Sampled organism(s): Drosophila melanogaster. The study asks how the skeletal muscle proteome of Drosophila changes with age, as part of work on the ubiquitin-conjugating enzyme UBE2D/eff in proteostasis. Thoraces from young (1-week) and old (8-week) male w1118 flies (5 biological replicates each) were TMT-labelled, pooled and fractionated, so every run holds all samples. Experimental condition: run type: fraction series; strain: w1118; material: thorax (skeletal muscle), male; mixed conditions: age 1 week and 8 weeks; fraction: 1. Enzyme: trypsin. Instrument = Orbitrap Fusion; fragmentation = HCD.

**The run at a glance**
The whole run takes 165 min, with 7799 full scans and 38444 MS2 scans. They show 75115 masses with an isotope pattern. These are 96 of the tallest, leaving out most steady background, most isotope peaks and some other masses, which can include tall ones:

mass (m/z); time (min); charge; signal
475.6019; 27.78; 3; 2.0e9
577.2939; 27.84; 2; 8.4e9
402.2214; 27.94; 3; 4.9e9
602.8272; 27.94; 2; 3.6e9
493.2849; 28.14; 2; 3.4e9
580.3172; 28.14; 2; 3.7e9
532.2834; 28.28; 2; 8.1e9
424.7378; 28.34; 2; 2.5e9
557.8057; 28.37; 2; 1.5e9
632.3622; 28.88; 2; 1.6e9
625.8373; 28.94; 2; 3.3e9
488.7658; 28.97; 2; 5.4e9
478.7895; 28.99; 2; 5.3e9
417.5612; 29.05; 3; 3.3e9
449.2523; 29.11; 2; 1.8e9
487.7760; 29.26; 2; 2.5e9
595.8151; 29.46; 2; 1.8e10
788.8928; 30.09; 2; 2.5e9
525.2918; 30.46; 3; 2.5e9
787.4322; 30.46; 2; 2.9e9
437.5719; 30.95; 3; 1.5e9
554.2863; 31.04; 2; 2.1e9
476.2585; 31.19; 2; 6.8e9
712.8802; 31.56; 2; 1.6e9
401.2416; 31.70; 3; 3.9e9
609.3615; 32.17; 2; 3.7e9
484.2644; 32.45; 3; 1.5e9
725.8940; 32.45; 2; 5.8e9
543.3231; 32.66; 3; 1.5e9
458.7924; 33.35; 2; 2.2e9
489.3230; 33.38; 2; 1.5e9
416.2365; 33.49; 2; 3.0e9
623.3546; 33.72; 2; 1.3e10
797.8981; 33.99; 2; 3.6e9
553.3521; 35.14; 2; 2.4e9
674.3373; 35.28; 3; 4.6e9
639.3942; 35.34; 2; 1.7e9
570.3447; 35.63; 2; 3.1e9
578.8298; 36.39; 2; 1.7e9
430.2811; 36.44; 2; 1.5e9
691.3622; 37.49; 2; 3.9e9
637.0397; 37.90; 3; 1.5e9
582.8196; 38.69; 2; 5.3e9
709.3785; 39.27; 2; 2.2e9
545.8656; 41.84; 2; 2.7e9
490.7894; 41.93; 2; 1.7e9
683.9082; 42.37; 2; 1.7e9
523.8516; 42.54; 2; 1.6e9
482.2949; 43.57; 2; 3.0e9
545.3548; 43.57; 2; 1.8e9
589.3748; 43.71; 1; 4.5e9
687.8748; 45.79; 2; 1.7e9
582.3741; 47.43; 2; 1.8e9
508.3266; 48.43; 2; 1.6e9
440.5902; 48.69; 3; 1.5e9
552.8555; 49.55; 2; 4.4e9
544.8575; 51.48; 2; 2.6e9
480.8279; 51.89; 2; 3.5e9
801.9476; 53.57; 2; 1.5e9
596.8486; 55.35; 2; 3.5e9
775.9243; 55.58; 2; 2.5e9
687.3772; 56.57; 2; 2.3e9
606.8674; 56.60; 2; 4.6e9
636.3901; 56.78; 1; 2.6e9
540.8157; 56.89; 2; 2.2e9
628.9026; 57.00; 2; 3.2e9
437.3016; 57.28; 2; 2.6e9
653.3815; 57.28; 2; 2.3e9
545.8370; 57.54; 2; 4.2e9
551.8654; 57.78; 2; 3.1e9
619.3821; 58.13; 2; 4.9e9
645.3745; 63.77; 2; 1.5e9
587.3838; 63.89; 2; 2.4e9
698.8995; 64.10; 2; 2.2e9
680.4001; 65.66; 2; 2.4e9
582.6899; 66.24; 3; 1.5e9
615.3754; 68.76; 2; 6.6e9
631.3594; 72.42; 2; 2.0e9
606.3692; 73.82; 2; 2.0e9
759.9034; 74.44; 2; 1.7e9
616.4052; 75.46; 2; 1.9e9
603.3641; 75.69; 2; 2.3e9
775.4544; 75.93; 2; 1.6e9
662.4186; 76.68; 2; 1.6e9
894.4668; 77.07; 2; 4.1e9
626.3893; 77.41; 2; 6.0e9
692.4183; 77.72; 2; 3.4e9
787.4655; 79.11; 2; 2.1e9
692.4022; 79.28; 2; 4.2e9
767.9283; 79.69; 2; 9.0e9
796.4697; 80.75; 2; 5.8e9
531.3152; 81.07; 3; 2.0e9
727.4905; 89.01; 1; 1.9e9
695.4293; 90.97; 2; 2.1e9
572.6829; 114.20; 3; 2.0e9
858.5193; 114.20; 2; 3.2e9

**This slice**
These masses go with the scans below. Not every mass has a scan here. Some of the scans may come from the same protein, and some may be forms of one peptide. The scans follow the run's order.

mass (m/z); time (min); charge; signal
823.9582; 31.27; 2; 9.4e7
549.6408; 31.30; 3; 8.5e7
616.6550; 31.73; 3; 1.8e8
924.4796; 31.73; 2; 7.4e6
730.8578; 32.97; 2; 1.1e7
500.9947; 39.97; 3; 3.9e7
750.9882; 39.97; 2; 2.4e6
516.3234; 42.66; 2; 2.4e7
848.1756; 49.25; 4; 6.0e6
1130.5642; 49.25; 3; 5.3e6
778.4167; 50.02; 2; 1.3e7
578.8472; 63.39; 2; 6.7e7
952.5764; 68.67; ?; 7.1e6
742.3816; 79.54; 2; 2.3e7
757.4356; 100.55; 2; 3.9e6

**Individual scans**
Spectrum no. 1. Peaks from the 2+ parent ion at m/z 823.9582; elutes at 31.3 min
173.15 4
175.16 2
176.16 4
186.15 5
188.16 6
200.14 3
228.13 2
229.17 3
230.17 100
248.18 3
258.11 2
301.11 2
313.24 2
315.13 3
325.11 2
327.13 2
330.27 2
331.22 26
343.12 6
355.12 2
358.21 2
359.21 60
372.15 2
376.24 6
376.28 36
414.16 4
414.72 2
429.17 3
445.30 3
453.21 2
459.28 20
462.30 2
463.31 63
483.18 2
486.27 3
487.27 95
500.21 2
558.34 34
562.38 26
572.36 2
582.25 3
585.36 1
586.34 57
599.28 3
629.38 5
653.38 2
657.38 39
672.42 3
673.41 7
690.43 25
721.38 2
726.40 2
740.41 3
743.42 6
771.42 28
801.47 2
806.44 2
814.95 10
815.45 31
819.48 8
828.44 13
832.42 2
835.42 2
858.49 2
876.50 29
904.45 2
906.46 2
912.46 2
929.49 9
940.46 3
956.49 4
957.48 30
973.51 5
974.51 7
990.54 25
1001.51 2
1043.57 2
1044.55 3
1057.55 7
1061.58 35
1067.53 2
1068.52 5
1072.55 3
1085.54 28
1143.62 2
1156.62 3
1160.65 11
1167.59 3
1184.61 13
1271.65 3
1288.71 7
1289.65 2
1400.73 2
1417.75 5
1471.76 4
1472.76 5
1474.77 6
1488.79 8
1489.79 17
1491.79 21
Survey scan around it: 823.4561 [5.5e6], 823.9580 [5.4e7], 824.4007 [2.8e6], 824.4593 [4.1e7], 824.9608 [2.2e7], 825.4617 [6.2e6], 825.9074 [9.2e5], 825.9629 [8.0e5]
Peak annotations: 376.28 is y1 +K[TMT6plex] | 463.31 is y2 +S | 562.38 is y3 +V | 690.43 is y4 +Q | 819.48 is y5 +E | 876.50 is y6 +G | 990.54 is y7 +N | 1061.58 is y8 +A | 1160.65 is y9 +V | 1288.71 is y10 +Q | 359.21 is b1 +[TMT6plex]-E | 487.27 is b2 +Q | 586.34 is b3 +V | 657.38 is b4 +A | 771.42 is b5 +N | 828.44 is b6 +G | 957.48 is b7 +E | 1085.54 is b8 +Q | 1184.61 is b9 +V | 1271.65 is b10 +S | 445.30 is y2-H2O | 672.42 is y4-H2O | 673.41 is y4-NH3 | 801.47 is y5-H2O | 858.49 is y6-H2O | 973.51 is y7-NH3 | 1043.57 is y8-H2O | 1044.55 is y8-NH3 | 1143.62 is y9-NH3 | 940.46 is b7-NH3 | 1067.53 is b8-H2O | 1068.52 is b8-NH3 | 1167.59 is b9-NH3 | 331.22 is a1 | 459.28 is a2 | 558.34 is a3 | 629.38 is a4 | 743.42 is a5 | 929.49 is a7 | 1057.55 is a8 | 1156.62 is a9 | 814.95 is prec-H2O 2+ | 815.45 is prec-NH3 2+ | 200.14 is internal QV-CO | 228.13 is internal QV | 258.11 is internal EQ | 301.11 is internal NGE | 315.13 is internal GEQ | 372.15 is internal ANGE | 429.17 is internal NGEQ | 230.17 is cleaved tag | 974.51 is y7-NH3 isotope
Interpretation: [TMT6plex]-EQVANGEQVSK[TMT6plex] (99%)
Protein: Aspartate--tRNA ligase, cytoplasmic (AspRS, Q9XYM1)

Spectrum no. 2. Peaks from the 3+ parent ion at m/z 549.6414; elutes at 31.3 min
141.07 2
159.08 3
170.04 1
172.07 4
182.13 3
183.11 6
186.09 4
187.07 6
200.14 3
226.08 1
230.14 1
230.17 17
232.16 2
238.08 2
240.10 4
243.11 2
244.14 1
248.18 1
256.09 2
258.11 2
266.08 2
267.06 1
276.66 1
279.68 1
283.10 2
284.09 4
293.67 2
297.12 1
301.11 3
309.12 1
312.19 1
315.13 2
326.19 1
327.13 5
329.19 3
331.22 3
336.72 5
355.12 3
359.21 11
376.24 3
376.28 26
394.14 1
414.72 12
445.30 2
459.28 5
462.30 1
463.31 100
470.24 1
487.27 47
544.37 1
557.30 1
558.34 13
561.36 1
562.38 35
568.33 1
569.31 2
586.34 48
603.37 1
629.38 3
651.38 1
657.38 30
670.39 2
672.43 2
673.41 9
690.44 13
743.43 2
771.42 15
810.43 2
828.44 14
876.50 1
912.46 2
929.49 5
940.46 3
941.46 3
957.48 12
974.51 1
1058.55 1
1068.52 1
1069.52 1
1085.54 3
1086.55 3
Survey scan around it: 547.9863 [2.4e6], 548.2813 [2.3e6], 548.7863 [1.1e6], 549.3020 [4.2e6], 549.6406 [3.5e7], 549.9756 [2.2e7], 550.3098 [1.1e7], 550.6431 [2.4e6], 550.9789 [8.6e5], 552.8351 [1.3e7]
The same neutral mass as scan 1, at another charge and at about the same time. Shared peaks include that scan's b6, b7, b8, y1, y2, y3, y4 and y6.
Peak annotations: 376.28 is y1 +K[TMT6plex] | 463.31 is y2 +S | 232.16 is y2 2+ | 562.38 is y3 +V | 690.44 is y4 +Q | 876.50 is y6 +GE | 359.21 is b1 +[TMT6plex]-E | 487.27 is b2 +Q | 586.34 is b3 +V | 657.38 is b4 +A | 771.42 is b5 +N | 828.44 is b6 +G | 957.48 is b7 +E | 1085.54 is b8 +Q | 445.30 is y2-H2O | 544.37 is y3-H2O | 672.43 is y4-H2O | 673.41 is y4-NH3 | 336.72 is y4-H2O 2+ | 470.24 is b2-NH3 | 568.33 is b3-H2O | 569.31 is b3-NH3 | 810.43 is b6-H2O | 940.46 is b7-NH3 | 1068.52 is b8-NH3 | 331.22 is a1 | 459.28 is a2 | 558.34 is a3 | 629.38 is a4 | 743.43 is a5 | 929.49 is a7 | 159.08 is internal GE-CO | 172.07 is internal NG | 186.09 is internal AN | 187.07 is internal GE | 240.10 is internal EQ-H2O | 243.11 is internal ANG | 258.11 is internal EQ | 283.10 is internal NGE-H2O | 297.12 is internal GEQ-H2O | 301.11 is internal NGE | 315.13 is internal GEQ | 230.17 is cleaved tag | 941.46 is b7-NH3 isotope | 1069.52 is b8-NH3 isotope | 1086.55 is b8 isotope
Interpretation: [TMT6plex]-EQVANGEQVSK[TMT6plex] (99%)
Protein: Aspartate--tRNA ligase, cytoplasmic (AspRS, Q9XYM1)

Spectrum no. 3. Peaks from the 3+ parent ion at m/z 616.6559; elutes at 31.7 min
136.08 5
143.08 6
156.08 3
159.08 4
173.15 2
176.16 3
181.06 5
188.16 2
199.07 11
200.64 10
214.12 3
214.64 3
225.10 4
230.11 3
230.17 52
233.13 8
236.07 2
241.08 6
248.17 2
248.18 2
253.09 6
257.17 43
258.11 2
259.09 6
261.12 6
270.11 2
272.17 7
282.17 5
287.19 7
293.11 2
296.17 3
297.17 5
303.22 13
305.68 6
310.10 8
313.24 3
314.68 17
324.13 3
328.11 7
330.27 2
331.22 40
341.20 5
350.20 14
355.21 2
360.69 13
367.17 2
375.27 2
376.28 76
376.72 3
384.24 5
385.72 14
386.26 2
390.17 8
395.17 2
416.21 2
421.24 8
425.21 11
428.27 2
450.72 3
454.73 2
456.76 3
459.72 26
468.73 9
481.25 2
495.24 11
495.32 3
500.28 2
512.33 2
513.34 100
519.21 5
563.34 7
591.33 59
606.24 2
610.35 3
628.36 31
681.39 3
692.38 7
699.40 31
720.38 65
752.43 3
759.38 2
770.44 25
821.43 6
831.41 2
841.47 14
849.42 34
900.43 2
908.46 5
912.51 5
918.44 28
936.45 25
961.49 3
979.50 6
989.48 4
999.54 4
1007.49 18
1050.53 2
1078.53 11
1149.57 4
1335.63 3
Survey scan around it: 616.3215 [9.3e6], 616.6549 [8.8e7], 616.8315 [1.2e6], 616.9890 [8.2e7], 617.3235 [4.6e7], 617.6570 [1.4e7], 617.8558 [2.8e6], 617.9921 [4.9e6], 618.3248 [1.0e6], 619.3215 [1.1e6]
Peak annotations: 376.28 is y1 +K[TMT6plex] | 513.34 is y2 +H | 257.17 is y2 2+ | 628.36 is y3 +D | 314.68 is y3 2+ | 699.40 is y4 +A | 350.20 is y4 2+ | 770.44 is y5 +A | 385.72 is y5 2+ | 841.47 is y6 +A | 421.24 is y6 2+ | 912.51 is y7 +A | 456.76 is y7 2+ | 999.54 is y8 +S | 500.28 is y8 2+ | 759.38 is y12 2+ | 331.22 is b1 +[TMT6plex]-T | 428.27 is b2 +P | 591.33 is b3 +Y | 720.38 is b4 +E | 849.42 is b5 +E | 936.45 is b6 +S | 1007.49 is b7 +A | 1078.53 is b8 +A | 1149.57 is b9 +A | 1335.63 is b11 +AD | 495.32 is y2-H2O | 610.35 is y3-H2O | 305.68 is y3-H2O 2+ | 681.39 is y4-H2O | 341.20 is y4-H2O 2+ | 752.43 is y5-H2O | 376.72 is y5-H2O 2+ | 831.41 is b5-H2O | 918.44 is b6-H2O | 989.48 is b7-H2O | 303.22 is a1 | 563.34 is a3 | 692.38 is a4 | 821.43 is a5 | 908.46 is a6 | 979.50 is a7 | 1050.53 is a8 | 143.08 is internal AA | 159.08 is internal SA | 214.12 is internal AAA | 225.10 is internal DH-CO | 230.11 is internal SAA | 233.13 is internal PY-CO | 241.08 is internal EE-H2O | 253.09 is internal DH | 258.11 is internal AAD | 259.09 is internal EE | 261.12 is internal PY | 293.11 is internal YE | 324.13 is internal ADH | 390.17 is internal PYE | 395.17 is internal AADH | 519.21 is internal PYEE | 606.24 is internal PYEES | 136.08 is imm. Y | 230.17 is cleaved tag
Interpretation: [TMT6plex]-TPYEESAAAADHK[TMT6plex] (99%)
Protein: Blistery, isoform A (by, Q9VHC3)

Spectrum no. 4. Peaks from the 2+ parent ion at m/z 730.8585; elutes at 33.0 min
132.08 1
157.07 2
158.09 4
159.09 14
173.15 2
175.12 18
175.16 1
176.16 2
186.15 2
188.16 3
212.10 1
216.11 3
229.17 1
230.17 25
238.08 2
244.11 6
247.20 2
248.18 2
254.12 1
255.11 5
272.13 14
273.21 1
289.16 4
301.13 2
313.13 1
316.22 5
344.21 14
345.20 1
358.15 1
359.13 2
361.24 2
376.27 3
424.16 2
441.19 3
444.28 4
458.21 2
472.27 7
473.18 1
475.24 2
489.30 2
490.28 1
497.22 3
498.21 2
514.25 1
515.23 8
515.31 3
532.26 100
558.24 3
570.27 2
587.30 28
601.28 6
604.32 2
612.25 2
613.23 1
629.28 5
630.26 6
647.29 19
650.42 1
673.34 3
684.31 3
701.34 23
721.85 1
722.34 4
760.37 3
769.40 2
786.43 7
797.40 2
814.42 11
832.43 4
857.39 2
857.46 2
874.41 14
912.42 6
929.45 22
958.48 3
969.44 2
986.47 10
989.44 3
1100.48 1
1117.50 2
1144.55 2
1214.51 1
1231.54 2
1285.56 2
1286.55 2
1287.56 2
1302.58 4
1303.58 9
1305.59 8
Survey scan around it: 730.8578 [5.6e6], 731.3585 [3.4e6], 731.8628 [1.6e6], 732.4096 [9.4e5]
Peak annotations: 175.12 is y1 +R | 289.16 is y2 +N | 475.24 is y3 +W | 532.26 is y4 +G | 647.29 is y5 +D | 760.37 is y6 +L | 874.41 is y7 +N | 989.44 is y8 +D | 1117.50 is y9 +Q | 344.21 is b1 +[TMT6plex]-N | 472.27 is b2 +Q | 587.30 is b3 +D | 701.34 is b4 +N | 814.42 is b5 +L | 929.45 is b6 +D | 986.47 is b7 +G | 158.09 is y1-NH3 | 272.13 is y2-NH3 | 458.21 is y3-NH3 | 514.25 is y4-H2O | 515.23 is y4-NH3 | 629.28 is y5-H2O | 630.26 is y5-NH3 | 857.39 is y7-NH3 | 1100.48 is y9-NH3 | 570.27 is b3-NH3 | 684.31 is b4-NH3 | 797.40 is b5-NH3 | 912.42 is b6-NH3 | 969.44 is b7-NH3 | 316.22 is a1 | 444.28 is a2 | 673.34 is a4 | 786.43 is a5 | 958.48 is a7 | 721.85 is prec-H2O 2+ | 722.34 is prec-NH3 2+ | 216.11 is internal GW-CO | 244.11 is internal GW | 301.13 is internal WN | 358.15 is internal GWN | 359.13 is internal DGW | 473.18 is internal DGWN | 159.09 is imm. W | 230.17 is cleaved tag
Interpretation: [TMT6plex]-NQDNLDGWNR (99%)
Protein: adenylate kinase (Cmpk, Q8IGD0)

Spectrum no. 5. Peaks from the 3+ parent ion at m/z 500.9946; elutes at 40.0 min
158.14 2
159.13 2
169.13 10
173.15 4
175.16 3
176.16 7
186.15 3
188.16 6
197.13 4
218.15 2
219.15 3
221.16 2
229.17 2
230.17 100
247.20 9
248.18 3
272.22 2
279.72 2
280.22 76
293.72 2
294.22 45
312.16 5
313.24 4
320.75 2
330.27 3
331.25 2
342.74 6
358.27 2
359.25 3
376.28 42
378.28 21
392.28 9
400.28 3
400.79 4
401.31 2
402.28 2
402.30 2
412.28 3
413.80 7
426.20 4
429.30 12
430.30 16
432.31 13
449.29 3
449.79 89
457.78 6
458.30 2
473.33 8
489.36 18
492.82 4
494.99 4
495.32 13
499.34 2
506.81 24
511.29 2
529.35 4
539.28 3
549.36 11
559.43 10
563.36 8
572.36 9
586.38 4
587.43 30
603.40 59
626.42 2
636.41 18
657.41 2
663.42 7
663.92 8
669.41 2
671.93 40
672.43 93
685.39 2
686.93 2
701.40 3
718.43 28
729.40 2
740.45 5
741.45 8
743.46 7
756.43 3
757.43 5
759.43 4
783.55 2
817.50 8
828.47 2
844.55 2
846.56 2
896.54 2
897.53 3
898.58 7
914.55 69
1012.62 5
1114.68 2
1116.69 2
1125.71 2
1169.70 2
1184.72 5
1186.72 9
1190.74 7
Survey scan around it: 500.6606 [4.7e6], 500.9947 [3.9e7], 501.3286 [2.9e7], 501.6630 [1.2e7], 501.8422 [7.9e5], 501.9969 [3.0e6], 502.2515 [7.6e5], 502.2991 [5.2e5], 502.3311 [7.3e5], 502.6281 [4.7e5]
Peak annotations: 376.28 is y1 +K[TMT6plex] | 489.36 is y2 +L | 603.40 is y3 +N | 718.43 is y4 +D | 817.50 is y5 +V | 914.55 is y6 +P | 457.78 is y6 2+ | 587.43 is b1 +[TMT6plex]-K[TMT6plex] | 294.22 is b1 2+ | 342.74 is b2 2+ +P | 783.55 is b3 +V | 392.28 is b3 2+ | 898.58 is b4 +D | 449.79 is b4 2+ | 1012.62 is b5 +N | 506.81 is b5 2+ | 1125.71 is b6 +L | 563.36 is b6 2+ | 358.27 is y1-H2O | 359.25 is y1-NH3 | 586.38 is y3-NH3 | 701.40 is y4-NH3 | 896.54 is y6-H2O | 897.53 is y6-NH3 | 559.43 is a1 | 494.99 is prec-H2O 3+ | 495.32 is prec-NH3 3+ | 169.13 is internal PV-CO | 197.13 is internal PV | 312.16 is internal PVD | 426.20 is internal PVDN | 539.28 is internal PVDNL | 230.17 is cleaved tag
Interpretation: [TMT6plex]-K[TMT6plex]PVDNLK[TMT6plex] (99%)
Protein: SAXO downstream of blistered (Sdb, A1Z9M5)

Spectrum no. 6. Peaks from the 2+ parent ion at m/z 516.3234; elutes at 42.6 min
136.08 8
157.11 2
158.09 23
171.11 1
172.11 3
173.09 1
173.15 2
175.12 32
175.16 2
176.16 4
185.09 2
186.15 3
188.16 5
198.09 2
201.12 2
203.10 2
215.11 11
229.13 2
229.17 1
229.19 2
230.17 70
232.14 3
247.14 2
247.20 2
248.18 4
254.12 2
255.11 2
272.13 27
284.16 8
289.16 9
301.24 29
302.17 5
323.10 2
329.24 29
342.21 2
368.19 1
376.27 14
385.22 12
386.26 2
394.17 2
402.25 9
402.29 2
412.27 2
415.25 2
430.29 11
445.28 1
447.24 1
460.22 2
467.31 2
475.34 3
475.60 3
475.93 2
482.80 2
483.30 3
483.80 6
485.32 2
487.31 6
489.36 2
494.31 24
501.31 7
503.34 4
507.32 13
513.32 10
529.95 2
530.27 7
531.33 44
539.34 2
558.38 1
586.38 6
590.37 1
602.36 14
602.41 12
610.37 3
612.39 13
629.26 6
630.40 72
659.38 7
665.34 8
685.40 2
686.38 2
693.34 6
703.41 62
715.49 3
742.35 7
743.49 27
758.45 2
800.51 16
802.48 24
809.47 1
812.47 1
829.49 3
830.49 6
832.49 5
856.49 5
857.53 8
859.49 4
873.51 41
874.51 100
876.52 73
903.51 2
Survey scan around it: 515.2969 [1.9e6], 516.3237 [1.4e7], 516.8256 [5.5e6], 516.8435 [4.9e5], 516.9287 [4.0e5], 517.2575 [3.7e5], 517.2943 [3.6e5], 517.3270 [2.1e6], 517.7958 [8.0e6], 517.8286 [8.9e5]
Peak annotations: 175.12 is y1 +R | 232.14 is y2 +G | 289.16 is y3 +G | 402.25 is y4 +I | 501.31 is y5 +V | 602.36 is y6 +T | 703.41 is y7 +T | 329.24 is b1 +[TMT6plex]-V | 430.29 is b2 +T | 531.33 is b3 +T | 630.40 is b4 +V | 743.49 is b5 +I | 800.51 is b6 +G | 857.53 is b7 +G | 157.11 is y1-H2O | 158.09 is y1-NH3 | 215.11 is y2-NH3 | 272.13 is y3-NH3 | 385.22 is y4-NH3 | 685.40 is y7-H2O | 686.38 is y7-NH3 | 412.27 is b2-H2O | 513.32 is b3-H2O | 612.39 is b4-H2O | 301.24 is a1 | 402.29 is a2 | 503.34 is a3 | 602.41 is a4 | 715.49 is a5 | 507.32 is prec-H2O 2+ | 171.11 is internal IG | 185.09 is internal TT-H2O | 201.12 is internal TV | 203.10 is internal TT | 284.16 is internal TTV-H2O | 302.17 is internal TTV | 415.25 is internal TTVI | 230.17 is cleaved tag
Interpretation: [TMT6plex]-VTTVIGGR (99%)
Protein: SAXO downstream of blistered (Sdb, A1Z9M5)

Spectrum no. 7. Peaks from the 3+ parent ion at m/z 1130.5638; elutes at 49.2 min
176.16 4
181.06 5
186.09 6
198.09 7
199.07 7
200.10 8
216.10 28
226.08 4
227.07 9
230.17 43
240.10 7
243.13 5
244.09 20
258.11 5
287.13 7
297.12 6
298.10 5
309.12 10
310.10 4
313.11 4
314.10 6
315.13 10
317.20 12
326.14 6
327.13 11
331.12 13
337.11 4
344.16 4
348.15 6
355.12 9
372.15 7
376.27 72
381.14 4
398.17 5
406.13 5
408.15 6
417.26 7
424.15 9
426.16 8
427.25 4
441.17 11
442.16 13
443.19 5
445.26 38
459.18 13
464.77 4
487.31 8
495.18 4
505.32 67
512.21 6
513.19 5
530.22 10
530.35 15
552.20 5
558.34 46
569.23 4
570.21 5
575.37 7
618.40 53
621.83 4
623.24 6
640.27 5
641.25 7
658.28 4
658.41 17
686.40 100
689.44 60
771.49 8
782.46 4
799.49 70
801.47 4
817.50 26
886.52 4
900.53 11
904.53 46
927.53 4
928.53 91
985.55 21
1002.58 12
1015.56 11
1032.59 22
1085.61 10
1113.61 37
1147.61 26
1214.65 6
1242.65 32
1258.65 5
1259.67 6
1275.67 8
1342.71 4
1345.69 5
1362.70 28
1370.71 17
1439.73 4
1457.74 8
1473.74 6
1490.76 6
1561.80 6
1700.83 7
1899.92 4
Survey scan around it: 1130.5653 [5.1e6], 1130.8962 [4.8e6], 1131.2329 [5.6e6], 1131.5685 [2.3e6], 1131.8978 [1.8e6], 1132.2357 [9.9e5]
Peak annotations: 376.27 is y1 +K[TMT6plex] | 505.32 is y2 +E | 618.40 is y3 +L | 689.44 is y4 +A | 817.50 is y5 +Q | 904.53 is y6 +S | 1032.59 is y7 +Q | 1147.61 is y8 +D | 1275.67 is y9 +Q | 1362.70 is y10 +S | 1490.76 is y11 +Q | 1561.80 is y12 +A | 317.20 is b1 +[TMT6plex]-S | 445.26 is b2 +Q | 558.34 is b3 +L | 686.40 is b4 +Q | 799.49 is b5 +L | 928.53 is b6 +E | 985.55 is b7 +G | 1113.61 is b8 +Q | 1242.65 is b9 +E | 1370.71 is b10 +Q | 1457.74 is b11 +S | 1700.83 is b13 +QD | 1899.92 is b15 +QA | 487.31 is y2-H2O | 886.52 is y6-H2O | 1015.56 is y7-NH3 | 1258.65 is y9-NH3 | 1473.74 is y11-NH3 | 427.25 is b2-H2O | 782.46 is b5-NH3 | 1439.73 is b11-H2O | 417.26 is a2 | 530.35 is a3 | 658.41 is a4 | 771.49 is a5 | 900.53 is a6 | 1085.61 is a8 | 1214.65 is a9 | 1342.71 is a10 | 186.09 is internal GQ | 198.09 is internal QS-H2O | 200.10 is internal QA | 216.10 is internal QS | 240.10 is internal QE-H2O | 243.13 is internal LE | 244.09 is internal QD | 258.11 is internal QE | 287.13 is internal AQS | 297.12 is internal EGQ-H2O | 313.11 is internal SQD-H2O | 315.13 is internal EGQ | 326.14 is internal QSQ-H2O | 331.12 is internal SQD | 344.16 is internal QSQ | 372.15 is internal QDQ | 443.19 is internal GQEQ | 459.18 is internal QSQD | 230.17 is cleaved tag
Interpretation: [TMT6plex]-SQLQLEGQEQSQDQAQSQDQSQALEK[TMT6plex] (99%)
Protein: a variant or close relative of AB hydrolase-1 domain-containing protein (Dmel\CG17097, E2QCS7)

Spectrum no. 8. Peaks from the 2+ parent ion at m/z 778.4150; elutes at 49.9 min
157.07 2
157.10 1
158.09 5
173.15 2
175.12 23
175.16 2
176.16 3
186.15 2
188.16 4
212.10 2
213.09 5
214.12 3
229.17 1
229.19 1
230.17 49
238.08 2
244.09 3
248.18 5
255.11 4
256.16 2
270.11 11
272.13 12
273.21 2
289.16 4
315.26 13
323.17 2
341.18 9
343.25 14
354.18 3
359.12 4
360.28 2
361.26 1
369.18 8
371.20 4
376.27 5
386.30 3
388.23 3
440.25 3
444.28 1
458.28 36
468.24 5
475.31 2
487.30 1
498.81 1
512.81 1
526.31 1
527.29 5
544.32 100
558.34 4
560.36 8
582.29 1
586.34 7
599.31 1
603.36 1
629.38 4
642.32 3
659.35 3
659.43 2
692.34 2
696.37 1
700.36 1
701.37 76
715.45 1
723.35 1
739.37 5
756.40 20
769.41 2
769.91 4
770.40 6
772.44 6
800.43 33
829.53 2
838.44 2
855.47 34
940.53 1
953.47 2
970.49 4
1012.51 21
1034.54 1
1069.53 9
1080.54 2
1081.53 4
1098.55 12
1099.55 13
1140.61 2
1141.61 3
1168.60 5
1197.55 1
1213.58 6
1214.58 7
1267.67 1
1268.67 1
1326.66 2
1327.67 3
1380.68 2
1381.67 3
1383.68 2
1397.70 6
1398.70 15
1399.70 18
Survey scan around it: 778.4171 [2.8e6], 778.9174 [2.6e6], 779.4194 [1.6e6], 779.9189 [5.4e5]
Peak annotations: 175.12 is y1 +R | 289.16 is y2 +N | 388.23 is y3 +V | 487.30 is y4 +V | 544.32 is y5 +G | 659.35 is y6 +D | 756.40 is y7 +P | 855.47 is y8 +V | 970.49 is y9 +D | 1098.55 is y10 +Q | 1213.58 is y11 +D | 343.25 is b1 +[TMT6plex]-L | 458.28 is b2 +D | 586.34 is b3 +Q | 701.37 is b4 +D | 800.43 is b5 +V | 1012.51 is b7 +PD | 1069.53 is b8 +G | 1168.60 is b9 +V | 1267.67 is b10 +V | 158.09 is y1-NH3 | 272.13 is y2-NH3 | 371.20 is y3-NH3 | 527.29 is y5-NH3 | 642.32 is y6-NH3 | 739.37 is y7-NH3 | 838.44 is y8-NH3 | 953.47 is y9-NH3 | 1080.54 is y10-H2O | 1081.53 is y10-NH3 | 315.26 is a1 | 558.34 is a3 | 772.44 is a5 | 1140.61 is a9 | 769.41 is prec-H2O 2+ | 769.91 is prec-NH3 2+ | 157.10 is internal GV | 213.09 is internal PD | 214.12 is internal VN | 244.09 is internal DQ | 256.16 is internal GVV | 270.11 is internal PDG | 359.12 is internal DQD | 369.18 is internal VPDG | 468.24 is internal PDGVV | 582.29 is internal PDGVVN | 230.17 is cleaved tag | 770.40 is prec-NH3 2+ isotope | 1099.55 is y10 isotope | 1141.61 is a9 isotope | 1214.58 is y11 isotope | 1268.67 is b10 isotope
Interpretation: [TMT6plex]-LDQDVPDGVVNR (99%)
Protein: Blistery, isoform A (by, Q9VHC3)

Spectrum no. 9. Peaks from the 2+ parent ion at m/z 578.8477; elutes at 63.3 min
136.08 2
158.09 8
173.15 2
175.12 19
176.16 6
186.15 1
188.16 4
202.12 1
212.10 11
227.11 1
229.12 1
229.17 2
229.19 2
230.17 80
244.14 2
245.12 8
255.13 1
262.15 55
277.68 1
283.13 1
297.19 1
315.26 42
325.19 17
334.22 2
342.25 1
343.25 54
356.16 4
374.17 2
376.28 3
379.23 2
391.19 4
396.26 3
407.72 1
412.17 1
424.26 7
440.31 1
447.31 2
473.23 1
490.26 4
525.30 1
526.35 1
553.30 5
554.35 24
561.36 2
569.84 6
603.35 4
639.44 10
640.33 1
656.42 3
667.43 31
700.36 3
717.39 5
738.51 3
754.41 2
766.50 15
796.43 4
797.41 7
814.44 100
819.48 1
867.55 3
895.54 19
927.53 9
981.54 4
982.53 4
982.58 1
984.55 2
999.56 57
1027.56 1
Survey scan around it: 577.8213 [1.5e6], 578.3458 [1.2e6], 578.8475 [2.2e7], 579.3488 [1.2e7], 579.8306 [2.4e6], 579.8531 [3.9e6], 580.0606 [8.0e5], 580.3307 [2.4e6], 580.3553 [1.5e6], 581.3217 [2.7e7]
Peak annotations: 175.12 is y1 +R | 262.15 is y2 +S | 391.19 is y3 +E | 490.26 is y4 +V | 603.35 is y5 +L | 717.39 is y6 +N | 814.44 is y7 +P | 407.72 is y7 2+ | 343.25 is b1 +[TMT6plex]-L | 440.31 is b2 +P | 554.35 is b3 +N | 667.43 is b4 +L | 766.50 is b5 +V | 895.54 is b6 +E | 982.58 is b7 +S | 158.09 is y1-NH3 | 244.14 is y2-H2O | 245.12 is y2-NH3 | 374.17 is y3-NH3 | 473.23 is y4-NH3 | 700.36 is y6-NH3 | 796.43 is y7-H2O | 797.41 is y7-NH3 | 315.26 is a1 | 526.35 is a3 | 639.44 is a4 | 738.51 is a5 | 867.55 is a6 | 569.84 is prec-H2O 2+ | 212.10 is internal PN | 229.12 is internal VE | 325.19 is internal PNL | 424.26 is internal PNLV | 553.30 is internal PNLVE | 640.33 is internal PNLVES | 230.17 is cleaved tag
Interpretation: [TMT6plex]-LPNLVESR (99%)
Protein: AB hydrolase-1 domain-containing protein (Dmel\CG17097, E2QCS7)

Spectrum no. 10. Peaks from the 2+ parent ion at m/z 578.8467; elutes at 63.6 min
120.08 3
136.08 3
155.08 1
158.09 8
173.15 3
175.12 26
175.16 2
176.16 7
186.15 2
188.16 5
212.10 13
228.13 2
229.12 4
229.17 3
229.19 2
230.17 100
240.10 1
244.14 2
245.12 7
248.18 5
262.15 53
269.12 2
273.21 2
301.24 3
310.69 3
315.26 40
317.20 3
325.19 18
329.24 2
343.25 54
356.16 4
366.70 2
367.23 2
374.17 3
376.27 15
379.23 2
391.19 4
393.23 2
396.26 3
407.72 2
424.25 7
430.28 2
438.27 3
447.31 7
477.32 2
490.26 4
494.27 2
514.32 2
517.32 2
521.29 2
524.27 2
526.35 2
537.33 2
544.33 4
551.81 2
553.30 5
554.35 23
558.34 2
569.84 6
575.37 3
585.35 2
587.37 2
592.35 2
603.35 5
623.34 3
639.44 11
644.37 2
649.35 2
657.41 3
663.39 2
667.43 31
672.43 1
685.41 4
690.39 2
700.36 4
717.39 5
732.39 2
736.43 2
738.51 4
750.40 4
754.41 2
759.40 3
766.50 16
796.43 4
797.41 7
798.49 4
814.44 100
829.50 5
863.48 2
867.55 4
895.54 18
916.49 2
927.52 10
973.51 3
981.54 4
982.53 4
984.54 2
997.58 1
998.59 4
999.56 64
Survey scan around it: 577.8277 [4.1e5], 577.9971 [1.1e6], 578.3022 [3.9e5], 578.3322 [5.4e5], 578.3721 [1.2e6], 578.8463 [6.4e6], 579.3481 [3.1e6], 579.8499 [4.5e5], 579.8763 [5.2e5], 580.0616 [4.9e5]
Same precursor as scan 9 and at about the same time. The peaks in common include that scan's y1, y2, y3, y4, y5, y6, y7 and y7 2+.
Peak annotations: 175.12 is y1 +R | 262.15 is y2 +S | 391.19 is y3 +E | 490.26 is y4 +V | 603.35 is y5 +L | 717.39 is y6 +N | 814.44 is y7 +P | 407.72 is y7 2+ | 343.25 is b1 +[TMT6plex]-L | 554.35 is b3 +PN | 667.43 is b4 +L | 766.50 is b5 +V | 895.54 is b6 +E | 158.09 is y1-NH3 | 244.14 is y2-H2O | 245.12 is y2-NH3 | 374.17 is y3-NH3 | 700.36 is y6-NH3 | 796.43 is y7-H2O | 797.41 is y7-NH3 | 315.26 is a1 | 526.35 is a3 | 639.44 is a4 | 738.51 is a5 | 867.55 is a6 | 569.84 is prec-H2O 2+ | 212.10 is internal PN | 228.13 is internal NL | 229.12 is internal VE | 325.19 is internal PNL | 424.25 is internal PNLV | 553.30 is internal PNLVE | 230.17 is cleaved tag
Interpretation: [TMT6plex]-LPNLVESR (99%)
Protein: AB hydrolase-1 domain-containing protein (Dmel\CG17097, E2QCS7)

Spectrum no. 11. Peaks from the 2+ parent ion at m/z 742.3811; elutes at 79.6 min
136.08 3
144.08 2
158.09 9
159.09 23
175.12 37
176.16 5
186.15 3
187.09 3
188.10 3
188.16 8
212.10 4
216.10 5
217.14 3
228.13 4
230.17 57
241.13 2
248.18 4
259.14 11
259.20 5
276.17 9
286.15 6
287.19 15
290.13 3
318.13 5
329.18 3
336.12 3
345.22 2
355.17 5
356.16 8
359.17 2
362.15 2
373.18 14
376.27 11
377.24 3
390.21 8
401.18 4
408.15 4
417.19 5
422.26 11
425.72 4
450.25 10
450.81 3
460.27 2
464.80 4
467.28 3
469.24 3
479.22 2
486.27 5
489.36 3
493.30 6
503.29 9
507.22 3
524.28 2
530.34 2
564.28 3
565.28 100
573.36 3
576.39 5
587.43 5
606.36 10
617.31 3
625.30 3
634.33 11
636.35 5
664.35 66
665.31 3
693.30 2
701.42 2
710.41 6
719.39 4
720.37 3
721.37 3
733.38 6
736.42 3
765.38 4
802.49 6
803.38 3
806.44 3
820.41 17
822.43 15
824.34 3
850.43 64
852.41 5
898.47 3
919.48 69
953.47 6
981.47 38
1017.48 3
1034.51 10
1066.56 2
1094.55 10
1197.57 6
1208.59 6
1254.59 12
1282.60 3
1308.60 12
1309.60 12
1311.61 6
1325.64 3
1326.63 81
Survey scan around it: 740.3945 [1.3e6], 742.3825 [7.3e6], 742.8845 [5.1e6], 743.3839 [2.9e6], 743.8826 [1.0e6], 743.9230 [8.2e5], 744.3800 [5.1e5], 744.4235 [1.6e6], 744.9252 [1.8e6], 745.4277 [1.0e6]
Peak annotations: 175.12 is y1 +R | 276.17 is y2 +T | 390.21 is y3 +N | 503.29 is y4 +L | 634.33 is y5 +M | 820.41 is y6 +W | 919.48 is y7 +V | 1034.51 is y8 +D | 1197.57 is y9 +Y | 287.19 is b1 +[TMT6plex]-G | 450.25 is b2 +Y | 565.28 is b3 +D | 664.35 is b4 +V | 850.43 is b5 +W | 981.47 is b6 +M | 1094.55 is b7 +L | 1208.59 is b8 +N | 158.09 is y1-NH3 | 259.14 is y2-NH3 | 373.18 is y3-NH3 | 486.27 is y4-NH3 | 617.31 is y5-NH3 | 803.38 is y6-NH3 | 1017.48 is y8-NH3 | 259.20 is a1 | 422.26 is a2 | 636.35 is a4 | 822.43 is a5 | 953.47 is a6 | 1066.56 is a7 | 733.38 is prec-H2O 2+ | 188.10 is internal NT-CO | 216.10 is internal NT | 228.13 is internal LN | 286.15 is internal VW | 290.13 is internal WM-CO | 318.13 is internal WM | 329.18 is internal LNT | 359.17 is internal MLN | 401.18 is internal DVW | 417.19 is internal VWM | 136.08 is imm. Y | 159.09 is imm. W | 230.17 is cleaved tag
Interpretation: [TMT6plex]-GYDVWMLNTR (99%)
Protein: AB hydrolase-1 domain-containing protein (Dmel\CG17097, E2QCS7)

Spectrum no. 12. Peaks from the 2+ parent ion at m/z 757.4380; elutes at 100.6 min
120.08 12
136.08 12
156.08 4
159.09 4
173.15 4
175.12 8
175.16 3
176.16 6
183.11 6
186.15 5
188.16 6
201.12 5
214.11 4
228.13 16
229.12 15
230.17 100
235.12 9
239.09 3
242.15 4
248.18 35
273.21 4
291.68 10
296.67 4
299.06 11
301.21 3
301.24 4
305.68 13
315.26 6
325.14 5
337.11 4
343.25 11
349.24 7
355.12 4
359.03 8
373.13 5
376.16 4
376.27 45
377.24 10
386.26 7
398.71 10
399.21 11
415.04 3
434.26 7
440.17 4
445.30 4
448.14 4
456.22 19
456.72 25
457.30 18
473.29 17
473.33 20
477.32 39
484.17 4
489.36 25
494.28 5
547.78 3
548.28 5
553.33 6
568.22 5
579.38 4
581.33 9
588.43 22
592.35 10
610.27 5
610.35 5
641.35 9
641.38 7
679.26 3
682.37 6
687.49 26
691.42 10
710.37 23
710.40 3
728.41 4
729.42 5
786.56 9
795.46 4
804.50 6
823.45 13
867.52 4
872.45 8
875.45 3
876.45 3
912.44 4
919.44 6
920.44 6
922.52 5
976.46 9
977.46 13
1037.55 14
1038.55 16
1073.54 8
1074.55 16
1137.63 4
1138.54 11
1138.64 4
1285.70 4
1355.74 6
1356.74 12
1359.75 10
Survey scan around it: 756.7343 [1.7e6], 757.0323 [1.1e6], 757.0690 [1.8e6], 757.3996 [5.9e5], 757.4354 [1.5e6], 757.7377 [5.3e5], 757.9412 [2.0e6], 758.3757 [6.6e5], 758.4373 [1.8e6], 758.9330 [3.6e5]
Peak annotations: 376.27 is y1 +K[TMT6plex] | 477.32 is y2 +T | 592.35 is y3 +D | 691.42 is y4 +V | 804.50 is y5 +I | 1137.63 is y8 +GFE | 377.24 is b1 +[TMT6plex]-F | 434.26 is b2 +G | 581.33 is b3 +F | 710.37 is b4 +E | 823.45 is b5 +I | 922.52 is b6 +V | 1037.55 is b7 +D | 349.24 is a1 | 553.33 is a3 | 682.37 is a4 | 795.46 is a5 | 120.08 is imm. F | 230.17 is cleaved tag | 1038.55 is b7 isotope | 1138.64 is y8 isotope
Interpretation: [TMT6plex]-FGFEIVDTK[TMT6plex] (99%)
Protein: Probable N-acetyltransferase san (san, Q9NHD5)

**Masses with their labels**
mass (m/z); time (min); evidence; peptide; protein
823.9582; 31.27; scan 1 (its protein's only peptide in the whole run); [TMT6plex]-EQVANGEQVSK[TMT6plex]; AspRS (rests on one peptide)
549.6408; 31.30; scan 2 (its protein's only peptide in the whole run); [TMT6plex]-EQVANGEQVSK[TMT6plex]; AspRS (rests on one peptide)
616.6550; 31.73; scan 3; [TMT6plex]-TPYEESAAAADHK[TMT6plex]; Blistery, isoform A (Q9VHC3)
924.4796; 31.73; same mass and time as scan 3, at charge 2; [TMT6plex]-TPYEESAAAADHK[TMT6plex]; Blistery, isoform A (Q9VHC3)
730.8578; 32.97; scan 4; [TMT6plex]-NQDNLDGWNR; Cmpk
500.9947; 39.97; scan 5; [TMT6plex]-K[TMT6plex]PVDNLK[TMT6plex]; Sdb
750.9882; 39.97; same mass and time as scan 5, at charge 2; [TMT6plex]-K[TMT6plex]PVDNLK[TMT6plex]; Sdb
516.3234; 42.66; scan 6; [TMT6plex]-VTTVIGGR; Sdb
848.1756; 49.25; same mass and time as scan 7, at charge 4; [TMT6plex]-SQLQLEGQEQSQDQAQSQDQSQALEK[TMT6plex]; a variant or close relative of AB hydrolase-1 domain-containing protein (E2QCS7)
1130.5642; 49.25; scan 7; [TMT6plex]-SQLQLEGQEQSQDQAQSQDQSQALEK[TMT6plex]; a variant or close relative of AB hydrolase-1 domain-containing protein (E2QCS7)
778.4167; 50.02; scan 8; [TMT6plex]-LDQDVPDGVVNR; Blistery, isoform A (Q9VHC3)
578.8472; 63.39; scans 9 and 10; [TMT6plex]-LPNLVESR; AB hydrolase-1 domain-containing protein (E2QCS7)
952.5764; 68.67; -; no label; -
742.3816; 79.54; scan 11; [TMT6plex]-GYDVWMLNTR; AB hydrolase-1 domain-containing protein (E2QCS7)
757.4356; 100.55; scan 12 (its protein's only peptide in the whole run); [TMT6plex]-FGFEIVDTK[TMT6plex]; san (rests on one peptide)

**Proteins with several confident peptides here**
- Scans 3 and 8: 2 peptides of Blistery, isoform A (by, Q9VHC3). These scans cover residues 3-15 and 278-289 of its 720 residues.
- Scans 5 and 6: 2 peptides of SAXO downstream of blistered (Sdb, A1Z9M5). These scans cover residues 3176-3182 and 3562-3569 of its 4012 residues.
- Scans 7, 9, 10 and 11: 3 peptides of AB hydrolase-1 domain-containing protein (Dmel\CG17097, E2QCS7) or of its close relatives.